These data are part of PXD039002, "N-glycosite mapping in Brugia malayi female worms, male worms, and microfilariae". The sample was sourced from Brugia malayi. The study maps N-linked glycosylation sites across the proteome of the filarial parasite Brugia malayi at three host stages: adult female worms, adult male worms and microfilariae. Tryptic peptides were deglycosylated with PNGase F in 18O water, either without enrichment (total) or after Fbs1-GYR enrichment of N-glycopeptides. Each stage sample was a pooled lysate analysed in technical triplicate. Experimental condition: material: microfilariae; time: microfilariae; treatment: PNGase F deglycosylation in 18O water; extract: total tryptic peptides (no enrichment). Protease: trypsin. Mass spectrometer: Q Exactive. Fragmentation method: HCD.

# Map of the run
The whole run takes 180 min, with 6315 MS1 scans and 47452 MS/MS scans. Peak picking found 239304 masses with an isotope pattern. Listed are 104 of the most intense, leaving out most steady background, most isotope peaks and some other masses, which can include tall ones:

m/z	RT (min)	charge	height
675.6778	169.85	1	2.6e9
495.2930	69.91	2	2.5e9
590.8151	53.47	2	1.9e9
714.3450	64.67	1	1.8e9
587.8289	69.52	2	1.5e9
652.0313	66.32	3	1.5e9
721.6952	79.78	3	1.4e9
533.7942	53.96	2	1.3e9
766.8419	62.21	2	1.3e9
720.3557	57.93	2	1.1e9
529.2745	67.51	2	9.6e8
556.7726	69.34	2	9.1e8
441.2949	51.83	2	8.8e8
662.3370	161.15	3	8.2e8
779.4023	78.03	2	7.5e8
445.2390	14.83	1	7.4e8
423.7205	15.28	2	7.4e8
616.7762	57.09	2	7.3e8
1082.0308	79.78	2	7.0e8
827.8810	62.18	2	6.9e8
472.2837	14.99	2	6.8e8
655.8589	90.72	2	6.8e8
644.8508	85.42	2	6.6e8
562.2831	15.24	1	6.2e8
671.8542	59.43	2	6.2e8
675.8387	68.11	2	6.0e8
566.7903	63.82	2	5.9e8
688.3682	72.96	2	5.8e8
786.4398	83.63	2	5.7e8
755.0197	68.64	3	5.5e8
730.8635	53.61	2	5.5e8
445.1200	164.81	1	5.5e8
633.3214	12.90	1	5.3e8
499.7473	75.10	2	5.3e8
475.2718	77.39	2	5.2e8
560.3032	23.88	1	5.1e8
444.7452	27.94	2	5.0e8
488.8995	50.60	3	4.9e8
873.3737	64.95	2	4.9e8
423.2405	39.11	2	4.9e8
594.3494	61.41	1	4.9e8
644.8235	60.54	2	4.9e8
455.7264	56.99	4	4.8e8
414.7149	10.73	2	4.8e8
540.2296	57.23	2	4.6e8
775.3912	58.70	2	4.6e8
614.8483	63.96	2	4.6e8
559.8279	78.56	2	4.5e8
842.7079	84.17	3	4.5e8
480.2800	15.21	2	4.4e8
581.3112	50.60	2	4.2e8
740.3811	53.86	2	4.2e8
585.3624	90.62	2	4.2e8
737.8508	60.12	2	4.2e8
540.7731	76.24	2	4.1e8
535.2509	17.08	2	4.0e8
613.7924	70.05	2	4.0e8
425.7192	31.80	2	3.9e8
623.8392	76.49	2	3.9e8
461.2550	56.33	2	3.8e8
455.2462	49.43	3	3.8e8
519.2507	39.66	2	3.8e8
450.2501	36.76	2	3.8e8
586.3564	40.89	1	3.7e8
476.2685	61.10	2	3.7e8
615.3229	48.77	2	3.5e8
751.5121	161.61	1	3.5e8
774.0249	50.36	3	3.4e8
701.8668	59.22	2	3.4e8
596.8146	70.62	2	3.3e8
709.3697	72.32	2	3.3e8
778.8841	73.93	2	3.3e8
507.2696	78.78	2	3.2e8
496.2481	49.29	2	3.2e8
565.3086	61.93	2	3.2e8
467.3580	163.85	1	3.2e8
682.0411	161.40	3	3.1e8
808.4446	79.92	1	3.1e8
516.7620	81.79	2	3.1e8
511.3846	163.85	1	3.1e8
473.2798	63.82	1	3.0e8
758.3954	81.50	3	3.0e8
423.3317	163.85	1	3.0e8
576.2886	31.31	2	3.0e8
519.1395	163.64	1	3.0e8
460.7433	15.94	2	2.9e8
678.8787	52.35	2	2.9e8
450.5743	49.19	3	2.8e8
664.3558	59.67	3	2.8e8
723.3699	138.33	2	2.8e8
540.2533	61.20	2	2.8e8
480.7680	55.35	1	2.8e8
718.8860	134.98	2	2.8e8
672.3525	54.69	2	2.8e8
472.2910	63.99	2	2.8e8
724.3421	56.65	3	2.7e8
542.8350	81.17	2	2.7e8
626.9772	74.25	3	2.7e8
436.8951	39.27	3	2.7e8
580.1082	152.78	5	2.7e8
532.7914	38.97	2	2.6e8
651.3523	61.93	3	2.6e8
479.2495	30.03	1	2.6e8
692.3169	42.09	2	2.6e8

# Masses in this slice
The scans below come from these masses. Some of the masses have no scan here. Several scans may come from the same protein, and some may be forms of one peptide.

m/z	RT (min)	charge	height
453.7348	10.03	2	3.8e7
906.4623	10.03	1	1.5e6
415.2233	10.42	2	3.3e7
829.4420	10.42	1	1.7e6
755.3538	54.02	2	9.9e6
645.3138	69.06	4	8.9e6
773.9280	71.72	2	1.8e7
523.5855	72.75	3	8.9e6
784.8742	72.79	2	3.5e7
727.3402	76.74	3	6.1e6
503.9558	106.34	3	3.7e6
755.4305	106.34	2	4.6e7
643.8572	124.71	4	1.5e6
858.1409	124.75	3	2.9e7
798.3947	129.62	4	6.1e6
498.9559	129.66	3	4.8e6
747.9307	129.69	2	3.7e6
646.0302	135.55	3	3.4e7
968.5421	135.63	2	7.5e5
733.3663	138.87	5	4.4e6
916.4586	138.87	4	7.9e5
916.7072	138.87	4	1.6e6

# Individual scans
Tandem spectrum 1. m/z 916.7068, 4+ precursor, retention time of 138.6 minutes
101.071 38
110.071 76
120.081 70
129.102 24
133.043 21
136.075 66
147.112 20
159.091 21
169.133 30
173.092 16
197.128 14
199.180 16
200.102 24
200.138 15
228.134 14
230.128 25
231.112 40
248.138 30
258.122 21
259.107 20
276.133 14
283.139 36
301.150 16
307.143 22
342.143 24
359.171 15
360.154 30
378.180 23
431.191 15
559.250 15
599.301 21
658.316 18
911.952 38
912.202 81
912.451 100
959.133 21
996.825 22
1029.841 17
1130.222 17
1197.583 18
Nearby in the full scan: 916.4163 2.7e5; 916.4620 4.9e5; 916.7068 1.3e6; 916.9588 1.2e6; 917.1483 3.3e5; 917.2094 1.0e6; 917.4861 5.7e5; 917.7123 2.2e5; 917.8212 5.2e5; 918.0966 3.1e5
Peptide: QFTAQVIIMNHPGQIAAGYTPVLDC[Carbamidomethyl]HTAHIAC[Carbamidomethyl]K isolated at M+1 [60%]; or another sequence or form [40%]
Peak assignments: y_1 at 147.112; y_2 at 307.143; y_3 at 378.180; y_26(3+) at 959.133; y_27(3+) at 996.825; y_28(3+) at 1029.841; b_2 at 276.133; y_1-18 at 129.102; b_2-18 at 258.122; b_2-17 at 259.107; b_3-18 at 359.171; b_3-17 at 360.154; b_4-17 at 431.191; b_5-17 at 559.250; b_6-17 at 658.316; a_1 at 101.071; a_2 at 248.138; parent-18(4+) at 911.952; parent-17(4+) at 912.202; int. PV-28 at 169.133; int. TA at 173.092; int. PV at 197.128; int. AQ at 200.102; int. QV-28 at 200.138; int. QV at 228.134; int. PGQ at 283.139; int. TAQ at 301.150; imm H at 110.071; imm F at 120.081; imm C(cam) at 133.043; imm Y at 136.075; parent-17(4+) isotope at 912.451

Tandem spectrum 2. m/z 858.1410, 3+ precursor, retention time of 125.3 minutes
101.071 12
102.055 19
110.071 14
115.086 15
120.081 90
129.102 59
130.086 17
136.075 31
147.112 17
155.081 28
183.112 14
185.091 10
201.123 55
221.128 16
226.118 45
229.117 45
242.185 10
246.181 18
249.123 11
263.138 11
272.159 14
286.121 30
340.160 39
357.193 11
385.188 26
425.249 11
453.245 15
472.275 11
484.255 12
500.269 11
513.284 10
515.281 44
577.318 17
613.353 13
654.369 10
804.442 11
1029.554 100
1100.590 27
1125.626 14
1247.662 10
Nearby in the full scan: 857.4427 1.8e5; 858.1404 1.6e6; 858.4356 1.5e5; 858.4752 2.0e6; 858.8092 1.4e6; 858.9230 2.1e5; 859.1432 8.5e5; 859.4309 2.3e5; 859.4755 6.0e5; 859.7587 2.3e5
Peptide: VETGILKPGMVVTFAPQNITTEVK [90%]
Peak assignments: y_1 at 147.112; y_2 at 246.181; y_5 at 577.318; y_7 at 804.442; y_9 at 1029.554; y_9(2+) at 515.281; y_10 at 1100.590; y_11 at 1247.662; b_2 at 229.117; b_5 at 500.269; b_6 at 613.353; b_11 at 1125.626; y_1-18 at 129.102; y_1-17 at 130.086; b_13-18(2+) at 654.369; a_2 at 201.123; a_5 at 472.275; int. PG at 155.081; int. TF-28 at 221.128; int. PQ at 226.118; int. LK at 242.185; int. TF at 249.123; int. TGI at 272.159; int. PGM at 286.121; int. PQN at 340.160; int. PGMV at 385.188; int. PQNI at 453.245; int. PGMVV at 484.255; imm Q at 101.071; imm E at 102.055; imm F at 120.081

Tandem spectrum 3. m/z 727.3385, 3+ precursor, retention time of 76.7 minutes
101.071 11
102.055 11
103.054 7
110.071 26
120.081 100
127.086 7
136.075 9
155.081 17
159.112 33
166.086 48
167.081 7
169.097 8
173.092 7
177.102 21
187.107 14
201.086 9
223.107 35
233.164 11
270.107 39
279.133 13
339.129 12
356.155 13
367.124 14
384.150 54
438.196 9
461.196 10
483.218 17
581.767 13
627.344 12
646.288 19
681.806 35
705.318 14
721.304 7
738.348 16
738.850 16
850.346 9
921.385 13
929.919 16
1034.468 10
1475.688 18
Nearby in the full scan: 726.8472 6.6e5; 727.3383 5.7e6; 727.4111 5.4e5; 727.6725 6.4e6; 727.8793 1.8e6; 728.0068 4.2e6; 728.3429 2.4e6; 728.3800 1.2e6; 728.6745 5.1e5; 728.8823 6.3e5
Peptide: SVEMHHEALQEALPGDNVGF [99%]
Peak assignments: y_1 at 166.086; y_2 at 223.107; y_7 at 705.318; b_2 at 187.107; b_6 at 721.304; b_7 at 850.346; b_8 at 921.385; b_8(2+) at 461.196; b_9 at 1034.468; b_10(2+) at 581.767; b_11(2+) at 646.288; b_12(2+) at 681.806; b_13 at 1475.688; b_13(2+) at 738.348; b_17(2+) at 929.919; b_2-18 at 169.097; a_2 at 159.112; int. PG-28 at 127.086; int. PG at 155.081; int. EA-28 at 173.092; int. EA at 201.086; int. PGD at 270.107; int. PGDN at 384.150; int. PGDNV at 483.218; imm Q at 101.071; imm E at 102.055; imm H at 110.071; imm F at 120.081; b_13(2+) isotope at 738.850

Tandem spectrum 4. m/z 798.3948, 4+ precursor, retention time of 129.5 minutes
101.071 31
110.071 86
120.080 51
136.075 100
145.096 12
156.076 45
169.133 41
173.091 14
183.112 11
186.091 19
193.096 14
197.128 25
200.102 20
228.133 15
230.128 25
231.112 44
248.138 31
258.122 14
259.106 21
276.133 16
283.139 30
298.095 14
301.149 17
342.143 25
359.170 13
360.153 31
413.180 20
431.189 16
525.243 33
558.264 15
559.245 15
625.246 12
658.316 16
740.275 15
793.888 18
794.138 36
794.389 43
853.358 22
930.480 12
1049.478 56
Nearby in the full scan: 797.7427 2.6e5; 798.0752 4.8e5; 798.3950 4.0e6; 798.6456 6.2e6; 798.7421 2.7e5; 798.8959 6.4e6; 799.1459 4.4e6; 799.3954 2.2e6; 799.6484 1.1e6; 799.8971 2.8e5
Peptide: QFTAQVIIMNHPGQIAAGYTPVLDC[Carbamidomethyl]HTAH [60%]; or another sequence or form [40%]
Peak assignments: y_1 at 156.076; y_5 at 625.246; y_6 at 740.275; y_7 at 853.358; y_9 at 1049.478; y_9(2+) at 525.243; b_2 at 276.133; b_2-18 at 258.122; b_2-17 at 259.106; b_3-18 at 359.170; b_3-17 at 360.153; b_4-17 at 431.189; b_5-18 at 558.264; b_5-17 at 559.245; b_6-17 at 658.316; b_18-18(2+) at 930.480; a_1 at 101.071; a_2 at 248.138; parent-18(4+) at 793.888; parent-17(4+) at 794.138; int. TA-28 at 145.096; int. PV-28 at 169.133; int. TA at 173.091; int. PV at 197.128; int. AQ at 200.102; int. QV at 228.133; int. PGQ at 283.139; int. C[Carbamidomethyl]H at 298.095; int. TAQ at 301.149; imm H at 110.071; imm F at 120.080; imm Y at 136.075; parent-17(4+) isotope at 794.389

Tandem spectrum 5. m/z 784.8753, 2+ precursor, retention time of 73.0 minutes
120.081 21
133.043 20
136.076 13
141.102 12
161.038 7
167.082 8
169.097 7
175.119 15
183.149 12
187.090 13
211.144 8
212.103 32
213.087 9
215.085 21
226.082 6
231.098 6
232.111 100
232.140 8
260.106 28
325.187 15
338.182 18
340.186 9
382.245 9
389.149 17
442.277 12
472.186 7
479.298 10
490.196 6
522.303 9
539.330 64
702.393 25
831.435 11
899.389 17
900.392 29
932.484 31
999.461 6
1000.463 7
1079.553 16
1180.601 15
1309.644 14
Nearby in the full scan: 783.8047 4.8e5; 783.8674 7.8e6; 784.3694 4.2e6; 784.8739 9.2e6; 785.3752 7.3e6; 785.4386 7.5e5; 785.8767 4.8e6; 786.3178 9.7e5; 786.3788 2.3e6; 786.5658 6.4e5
Peptide: C[Carbamidomethyl]VETFTEYPPLGR [99%]
Peak assignments: y_1 at 175.119; y_2 at 232.140; y_4 at 442.277; y_5 at 539.330; y_6 at 702.393; y_7 at 831.435; y_8 at 932.484; y_9 at 1079.553; y_10 at 1180.601; y_11 at 1309.644; b_2 at 260.106; b_3 at 389.149; b_4 at 490.196; y_5-17 at 522.303; b_4-18 at 472.186; a_1 at 133.043; a_2 at 232.111; int. PL-28 at 183.149; int. PL at 211.144; int. ET-18 at 213.087; int. ET at 231.098; imm F at 120.081; imm Y at 136.076

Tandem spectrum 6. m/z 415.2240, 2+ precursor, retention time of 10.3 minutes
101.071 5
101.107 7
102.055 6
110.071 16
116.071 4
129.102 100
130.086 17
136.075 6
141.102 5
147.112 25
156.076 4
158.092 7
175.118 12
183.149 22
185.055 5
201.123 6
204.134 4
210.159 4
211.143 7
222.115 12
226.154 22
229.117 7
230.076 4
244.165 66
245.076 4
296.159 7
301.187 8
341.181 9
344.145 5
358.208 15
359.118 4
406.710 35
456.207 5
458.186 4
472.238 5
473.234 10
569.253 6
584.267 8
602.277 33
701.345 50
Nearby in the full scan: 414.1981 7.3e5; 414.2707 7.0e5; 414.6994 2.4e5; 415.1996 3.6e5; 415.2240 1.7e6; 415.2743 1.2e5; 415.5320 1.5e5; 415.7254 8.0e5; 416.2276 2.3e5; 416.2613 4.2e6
Peptide: KVEDNPK [99%]
Peak assignments: y_1 at 147.112; y_2 at 244.165; y_3 at 358.208; y_4 at 473.234; y_5 at 602.277; y_6 at 701.345; b_4 at 472.238; y_1-18 at 129.102; y_1-17 at 130.086; y_2-18 at 226.154; y_3-17 at 341.181; y_4-17 at 456.207; y_5-18 at 584.267; b_2-18 at 210.159; b_2-17 at 211.143; b_5-17 at 569.253; a_1 at 101.107; parent-17(2+) at 406.710; int. VE-28 at 201.123; int. VE at 229.117; int. DN at 230.076; int. ED at 245.076; int. VED at 344.145; int. EDN at 359.118; int. VEDN at 458.186; imm E at 102.055

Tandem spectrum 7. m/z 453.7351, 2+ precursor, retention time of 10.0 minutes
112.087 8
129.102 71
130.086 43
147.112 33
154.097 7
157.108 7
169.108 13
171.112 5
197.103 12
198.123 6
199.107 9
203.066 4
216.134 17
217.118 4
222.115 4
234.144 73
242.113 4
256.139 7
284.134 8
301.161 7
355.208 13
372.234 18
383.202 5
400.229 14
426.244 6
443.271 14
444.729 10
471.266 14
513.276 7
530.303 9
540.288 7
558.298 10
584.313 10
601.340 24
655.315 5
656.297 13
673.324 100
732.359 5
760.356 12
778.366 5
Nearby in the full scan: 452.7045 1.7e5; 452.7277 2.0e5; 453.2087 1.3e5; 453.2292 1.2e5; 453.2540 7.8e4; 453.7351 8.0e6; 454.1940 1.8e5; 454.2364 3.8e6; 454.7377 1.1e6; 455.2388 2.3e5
Peptide: RGSVASDSK [99%]
Peak assignments: y_1 at 147.112; y_2 at 234.144; b_3 at 301.161; b_4 at 400.229; b_5 at 471.266; b_6 at 558.298; b_7 at 673.324; b_8 at 760.356; y_1-18 at 129.102; y_1-17 at 130.086; y_2-18 at 216.134; y_2-17 at 217.118; b_2-17 at 197.103; b_3-17 at 284.134; b_4-17 at 383.202; b_6-18 at 540.288; b_7-18 at 655.315; b_7-17 at 656.297; a_4 at 372.234; a_5 at 443.271; a_6 at 530.303; a_8 at 732.359; parent-18(2+) at 444.729; int. VA at 171.112; int. SD at 203.066; imm R-17 at 112.087

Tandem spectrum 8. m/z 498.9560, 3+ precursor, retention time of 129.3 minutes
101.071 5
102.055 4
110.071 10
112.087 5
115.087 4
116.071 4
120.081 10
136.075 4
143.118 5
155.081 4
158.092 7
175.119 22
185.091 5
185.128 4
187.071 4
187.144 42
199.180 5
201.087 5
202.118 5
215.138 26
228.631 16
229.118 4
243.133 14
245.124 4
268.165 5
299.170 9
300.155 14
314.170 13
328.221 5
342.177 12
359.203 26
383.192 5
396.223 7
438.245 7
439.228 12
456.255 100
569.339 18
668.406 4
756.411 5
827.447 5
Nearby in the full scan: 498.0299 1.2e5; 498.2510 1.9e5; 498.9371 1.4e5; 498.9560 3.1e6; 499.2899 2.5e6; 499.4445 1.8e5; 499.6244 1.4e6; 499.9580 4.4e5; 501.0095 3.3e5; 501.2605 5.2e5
Peptide: TLLEALDAVIPPSR [99%]
Peak assignments: y_1 at 175.119; y_3 at 359.203; y_4 at 456.255; y_4(2+) at 228.631; y_5 at 569.339; y_6 at 668.406; b_2 at 215.138; b_3 at 328.221; b_7 at 756.411; b_8 at 827.447; y_1-17 at 158.092; y_2-17 at 245.124; y_3-17 at 342.177; y_4-18 at 438.245; y_4-17 at 439.228; a_2 at 187.144; int. PS at 185.091; int. AL at 185.128; int. DA at 187.071; int. EA at 201.087; int. LD at 229.118; int. LE at 243.133; int. ALD at 300.155; int. LEA at 314.170; imm E at 102.055; imm R-17 at 112.087

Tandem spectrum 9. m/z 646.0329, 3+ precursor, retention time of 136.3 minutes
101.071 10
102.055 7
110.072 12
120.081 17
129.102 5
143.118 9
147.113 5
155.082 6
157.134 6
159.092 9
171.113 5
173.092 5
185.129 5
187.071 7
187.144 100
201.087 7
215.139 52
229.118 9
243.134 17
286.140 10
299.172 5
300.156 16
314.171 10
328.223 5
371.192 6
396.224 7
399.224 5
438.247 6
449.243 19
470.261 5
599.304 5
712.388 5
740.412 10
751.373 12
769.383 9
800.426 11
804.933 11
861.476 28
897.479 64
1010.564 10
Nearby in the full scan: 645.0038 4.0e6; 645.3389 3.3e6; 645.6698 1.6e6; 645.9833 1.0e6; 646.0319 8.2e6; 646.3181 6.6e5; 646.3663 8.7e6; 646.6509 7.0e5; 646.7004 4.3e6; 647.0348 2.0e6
Against scan 8, this peptide measures about 441.23 Da heavier. The peaks in common include that scan's b_2 and b_3. Moved by the same mass, divided by the ion's charge: that scan's y_3 to 800.426 (y_7 here), y_4 to 897.479 (y_8 here), y_4(2+) to 449.243 (y_8(2+) here), y_5 to 1010.564 (y_9 here).
Peptide: TLLEALDAVIPPSRPTDK [90%]
Peak assignments: y_1 at 147.113; y_7 at 800.426; y_8 at 897.479; y_8(2+) at 449.243; y_9 at 1010.564; y_14(2+) at 740.412; y_15(2+) at 804.933; y_16(2+) at 861.476; b_2 at 215.139; b_3 at 328.223; y_1-18 at 129.102; y_3-18(2+) at 173.092; a_2 at 187.144; int. AV-28 at 143.118; int. AL-28 at 157.134; int. AV at 171.113; int. AL at 185.129; int. DA at 187.071; int. EA at 201.087; int. LD at 229.118; int. LE at 243.134; int. DAV at 286.140; int. ALD at 300.156; int. LEA at 314.171; int. ALDA at 371.192; int. LDAV at 399.224; int. PPSR at 438.247; imm E at 102.055

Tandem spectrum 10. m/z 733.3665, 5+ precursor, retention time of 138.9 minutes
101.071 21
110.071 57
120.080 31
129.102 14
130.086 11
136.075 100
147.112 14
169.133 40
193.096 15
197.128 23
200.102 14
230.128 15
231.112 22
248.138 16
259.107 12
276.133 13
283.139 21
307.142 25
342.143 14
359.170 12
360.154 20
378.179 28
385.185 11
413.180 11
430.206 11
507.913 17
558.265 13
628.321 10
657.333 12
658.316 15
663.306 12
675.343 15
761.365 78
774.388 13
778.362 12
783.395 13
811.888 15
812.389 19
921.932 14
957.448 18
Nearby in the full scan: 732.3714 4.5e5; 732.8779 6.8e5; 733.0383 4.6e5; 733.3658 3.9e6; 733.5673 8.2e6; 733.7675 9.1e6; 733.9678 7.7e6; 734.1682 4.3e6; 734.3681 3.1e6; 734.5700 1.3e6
Peptide: QFTAQVIIMNHPGQIAAGYTPVLDC[Carbamidomethyl]HTAHIAC[Carbamidomethyl]K [90%]
Peak assignments: y_1 at 147.112; y_2 at 307.142; y_3 at 378.179; y_5 at 628.321; y_11(2+) at 663.306; y_13(2+) at 761.365; y_13(3+) at 507.913; y_14(2+) at 811.888; y_16(2+) at 921.932; y_17(2+) at 957.448; b_2 at 276.133; b_6 at 675.343; b_14(2+) at 783.395; y_1-18 at 129.102; y_1-17 at 130.086; b_2-17 at 259.107; b_3-18 at 359.170; b_3-17 at 360.154; b_4-18 at 430.206; b_5-18 at 558.265; b_6-18 at 657.333; b_6-17 at 658.316; b_14-18(2+) at 774.388; a_1 at 101.071; a_2 at 248.138; int. PV-28 at 169.133; int. PV at 197.128; int. AQ at 200.102; int. PGQ at 283.139; imm H at 110.071; imm F at 120.080; imm Y at 136.075; y_14(2+) isotope at 812.389

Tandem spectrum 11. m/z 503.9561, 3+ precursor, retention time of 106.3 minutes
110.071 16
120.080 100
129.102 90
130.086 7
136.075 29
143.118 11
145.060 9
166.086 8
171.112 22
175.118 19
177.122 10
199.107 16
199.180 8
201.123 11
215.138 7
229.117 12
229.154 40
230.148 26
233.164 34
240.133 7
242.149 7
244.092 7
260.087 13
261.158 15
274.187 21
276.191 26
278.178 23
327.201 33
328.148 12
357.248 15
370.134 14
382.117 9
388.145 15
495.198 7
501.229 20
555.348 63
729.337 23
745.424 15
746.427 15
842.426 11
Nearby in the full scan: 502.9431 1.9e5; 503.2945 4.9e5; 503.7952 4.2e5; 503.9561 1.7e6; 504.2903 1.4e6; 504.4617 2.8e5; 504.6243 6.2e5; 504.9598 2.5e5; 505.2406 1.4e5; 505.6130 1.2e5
Peptide: SGDAGIIDLIPTKPL [99%]
Peak assignments: y_2 at 229.154; y_3 at 357.248; y_5 at 555.348; y_5(2+) at 278.178; b_2 at 145.060; b_3 at 260.087; b_5 at 388.145; b_6 at 501.229; b_8 at 729.337; b_9 at 842.426; b_5-18 at 370.134; int. AGI at 242.149; int. GDA at 244.092; int. PTK at 327.201

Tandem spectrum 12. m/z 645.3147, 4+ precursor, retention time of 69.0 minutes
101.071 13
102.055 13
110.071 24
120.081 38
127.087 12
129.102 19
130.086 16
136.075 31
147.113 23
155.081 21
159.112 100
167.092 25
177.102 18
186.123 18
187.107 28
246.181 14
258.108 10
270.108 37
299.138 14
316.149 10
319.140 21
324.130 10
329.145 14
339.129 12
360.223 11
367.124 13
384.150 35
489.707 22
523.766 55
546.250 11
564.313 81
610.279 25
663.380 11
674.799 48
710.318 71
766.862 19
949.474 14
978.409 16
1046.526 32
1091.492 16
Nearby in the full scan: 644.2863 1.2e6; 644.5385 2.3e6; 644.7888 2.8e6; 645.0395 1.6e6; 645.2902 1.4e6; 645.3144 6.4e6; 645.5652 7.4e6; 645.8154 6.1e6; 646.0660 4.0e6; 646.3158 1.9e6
Peptide: SVEMHH[Carbamidomethyl]EALQEALPGDNVGFNVK [35%]; or SVEMH[Carbamidomethyl]HEALQEALPGDNVGFNVK [35%]; or another sequence or form [30%]
Peak assignments for the first candidate: y_1 at 147.113; y_2 at 246.181; y_3 at 360.223; y_5 at 564.313; y_6 at 663.380; y_9 at 949.474; y_10 at 1046.526; y_10(2+) at 523.766; b_2 at 187.107; b_3 at 316.149; b_8 at 978.409; b_8(2+) at 489.707; b_9 at 1091.492; b_9(2+) at 546.250; b_10(2+) at 610.279; b_11(2+) at 674.799; b_12(2+) at 710.318; b_13(2+) at 766.862; y_1-18 at 129.102; y_1-17 at 130.086; a_2 at 159.112; int. PG-28 at 127.087; int. PG at 155.081; int. QE at 258.108; int. PGD at 270.108; int. GFN at 319.140; int. H[Carbamidomethyl]E at 324.130; int. QEA at 329.145; int. PGDN at 384.150; imm Q at 101.071; imm E at 102.055; imm H at 110.071; imm F at 120.081

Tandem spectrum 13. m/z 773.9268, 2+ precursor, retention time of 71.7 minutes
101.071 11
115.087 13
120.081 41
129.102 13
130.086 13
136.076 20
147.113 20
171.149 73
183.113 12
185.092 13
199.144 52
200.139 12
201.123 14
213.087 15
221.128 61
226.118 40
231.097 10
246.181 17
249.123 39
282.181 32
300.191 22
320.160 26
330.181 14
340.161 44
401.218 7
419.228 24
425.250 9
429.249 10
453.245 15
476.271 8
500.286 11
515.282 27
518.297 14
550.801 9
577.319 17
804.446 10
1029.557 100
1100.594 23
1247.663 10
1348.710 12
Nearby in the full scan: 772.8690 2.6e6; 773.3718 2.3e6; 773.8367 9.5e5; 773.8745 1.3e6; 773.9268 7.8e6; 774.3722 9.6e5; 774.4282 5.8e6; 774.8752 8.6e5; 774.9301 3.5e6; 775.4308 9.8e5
Compared with scan 2, this peptide measures about 1025.56 Da lighter. Shared peaks include that scan's y_1, y_2, y_5, y_7, y_9, y_9(2+), y_10 and y_11.
Peptide: VVTFAPQNITTEVK [99%]
Peak assignments: y_1 at 147.113; y_2 at 246.181; y_4 at 476.271; y_5 at 577.319; y_7 at 804.446; y_9 at 1029.557; y_9(2+) at 515.282; y_10 at 1100.594; y_10(2+) at 550.801; y_11 at 1247.663; y_12 at 1348.710; b_2 at 199.144; b_3 at 300.191; b_5 at 518.297; y_1-18 at 129.102; y_1-17 at 130.086; b_3-18 at 282.181; b_4-18 at 429.249; b_5-18 at 500.286; a_2 at 171.149; int. VT-18 at 183.113; int. VT at 201.123; int. TE-18 at 213.087; int. TF-28 at 221.128; int. PQ at 226.118; int. TE at 231.097; int. TF at 249.123; int. TFA at 320.160; int. PQN at 340.161; int. VTFA at 419.228; int. PQNI at 453.245; imm Q at 101.071; imm F at 120.081

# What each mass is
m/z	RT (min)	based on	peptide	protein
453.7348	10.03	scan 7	RGSVASDSK	Elongation factor 1-alpha (A0A1I9G191)
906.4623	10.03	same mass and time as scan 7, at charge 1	RGSVASDSK	Elongation factor 1-alpha (A0A1I9G191)
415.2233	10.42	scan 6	KVEDNPK	Elongation factor 1-alpha (A0A1I9G191)
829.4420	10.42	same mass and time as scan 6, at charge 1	KVEDNPK	Elongation factor 1-alpha (A0A1I9G191)
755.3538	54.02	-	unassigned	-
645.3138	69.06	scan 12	SVEMHH[Carbamidomethyl]EALQEALPGDNVGFNVK (only a guess)	Elongation factor 1-alpha (A0A1I9G191), if the peptide is right
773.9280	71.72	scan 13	VVTFAPQNITTEVK	Elongation factor 1-alpha (A0A1I9G191)
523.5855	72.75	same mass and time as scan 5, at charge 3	C[Carbamidomethyl]VETFTEYPPLGR	Elongation factor 1-alpha (A0A1I9G191)
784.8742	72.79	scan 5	C[Carbamidomethyl]VETFTEYPPLGR	Elongation factor 1-alpha (A0A1I9G191)
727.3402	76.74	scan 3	SVEMHHEALQEALPGDNVGF	Elongation factor 1-alpha (A0A1I9G191)
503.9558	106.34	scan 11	SGDAGIIDLIPTKPL	Elongation factor 1-alpha (A0A1I9G191)
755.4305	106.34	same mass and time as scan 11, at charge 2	SGDAGIIDLIPTKPL	Elongation factor 1-alpha (A0A1I9G191)
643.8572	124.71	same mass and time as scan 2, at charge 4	VETGILKPGMVVTFAPQNITTEVK	Elongation factor 1-alpha (A0A1I9G191)
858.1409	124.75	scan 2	VETGILKPGMVVTFAPQNITTEVK	Elongation factor 1-alpha (A0A1I9G191)
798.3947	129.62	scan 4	QFTAQVIIMNHPGQIAAGYTPVLDC[Carbamidomethyl]HTAH (uncertain)	Elongation factor 1-alpha (A0A1I9G191), if the peptide is right
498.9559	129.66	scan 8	TLLEALDAVIPPSR	Elongation factor 1-alpha (A0A1I9G191)
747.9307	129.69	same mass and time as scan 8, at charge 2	TLLEALDAVIPPSR	Elongation factor 1-alpha (A0A1I9G191)
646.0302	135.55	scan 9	TLLEALDAVIPPSRPTDK	Elongation factor 1-alpha (A0A1I9G191)
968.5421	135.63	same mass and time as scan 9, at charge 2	TLLEALDAVIPPSRPTDK	Elongation factor 1-alpha (A0A1I9G191)
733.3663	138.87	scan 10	QFTAQVIIMNHPGQIAAGYTPVLDC[Carbamidomethyl]HTAHIAC[Carbamidomethyl]K	Elongation factor 1-alpha (A0A1I9G191)
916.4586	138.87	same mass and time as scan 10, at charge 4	QFTAQVIIMNHPGQIAAGYTPVLDC[Carbamidomethyl]HTAHIAC[Carbamidomethyl]K	Elongation factor 1-alpha (A0A1I9G191)
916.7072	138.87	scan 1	QFTAQVIIMNHPGQIAAGYTPVLDC[Carbamidomethyl]HTAHIAC[Carbamidomethyl]K isolated at M+1 (uncertain)	Elongation factor 1-alpha (A0A1I9G191), if the peptide is right

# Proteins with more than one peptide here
- Scans 2, 3, 5, 6, 7, 8, 9, 10, 11 and 13: 10 peptides of Elongation factor 1-alpha (Bm5195, A0A1I9G191). These scans cover residues 227-244, 267-310, 322-330, 339-371, 386-392 and 396-423 of its 467 residues. Scans 1, 4 and 12 may belong here too.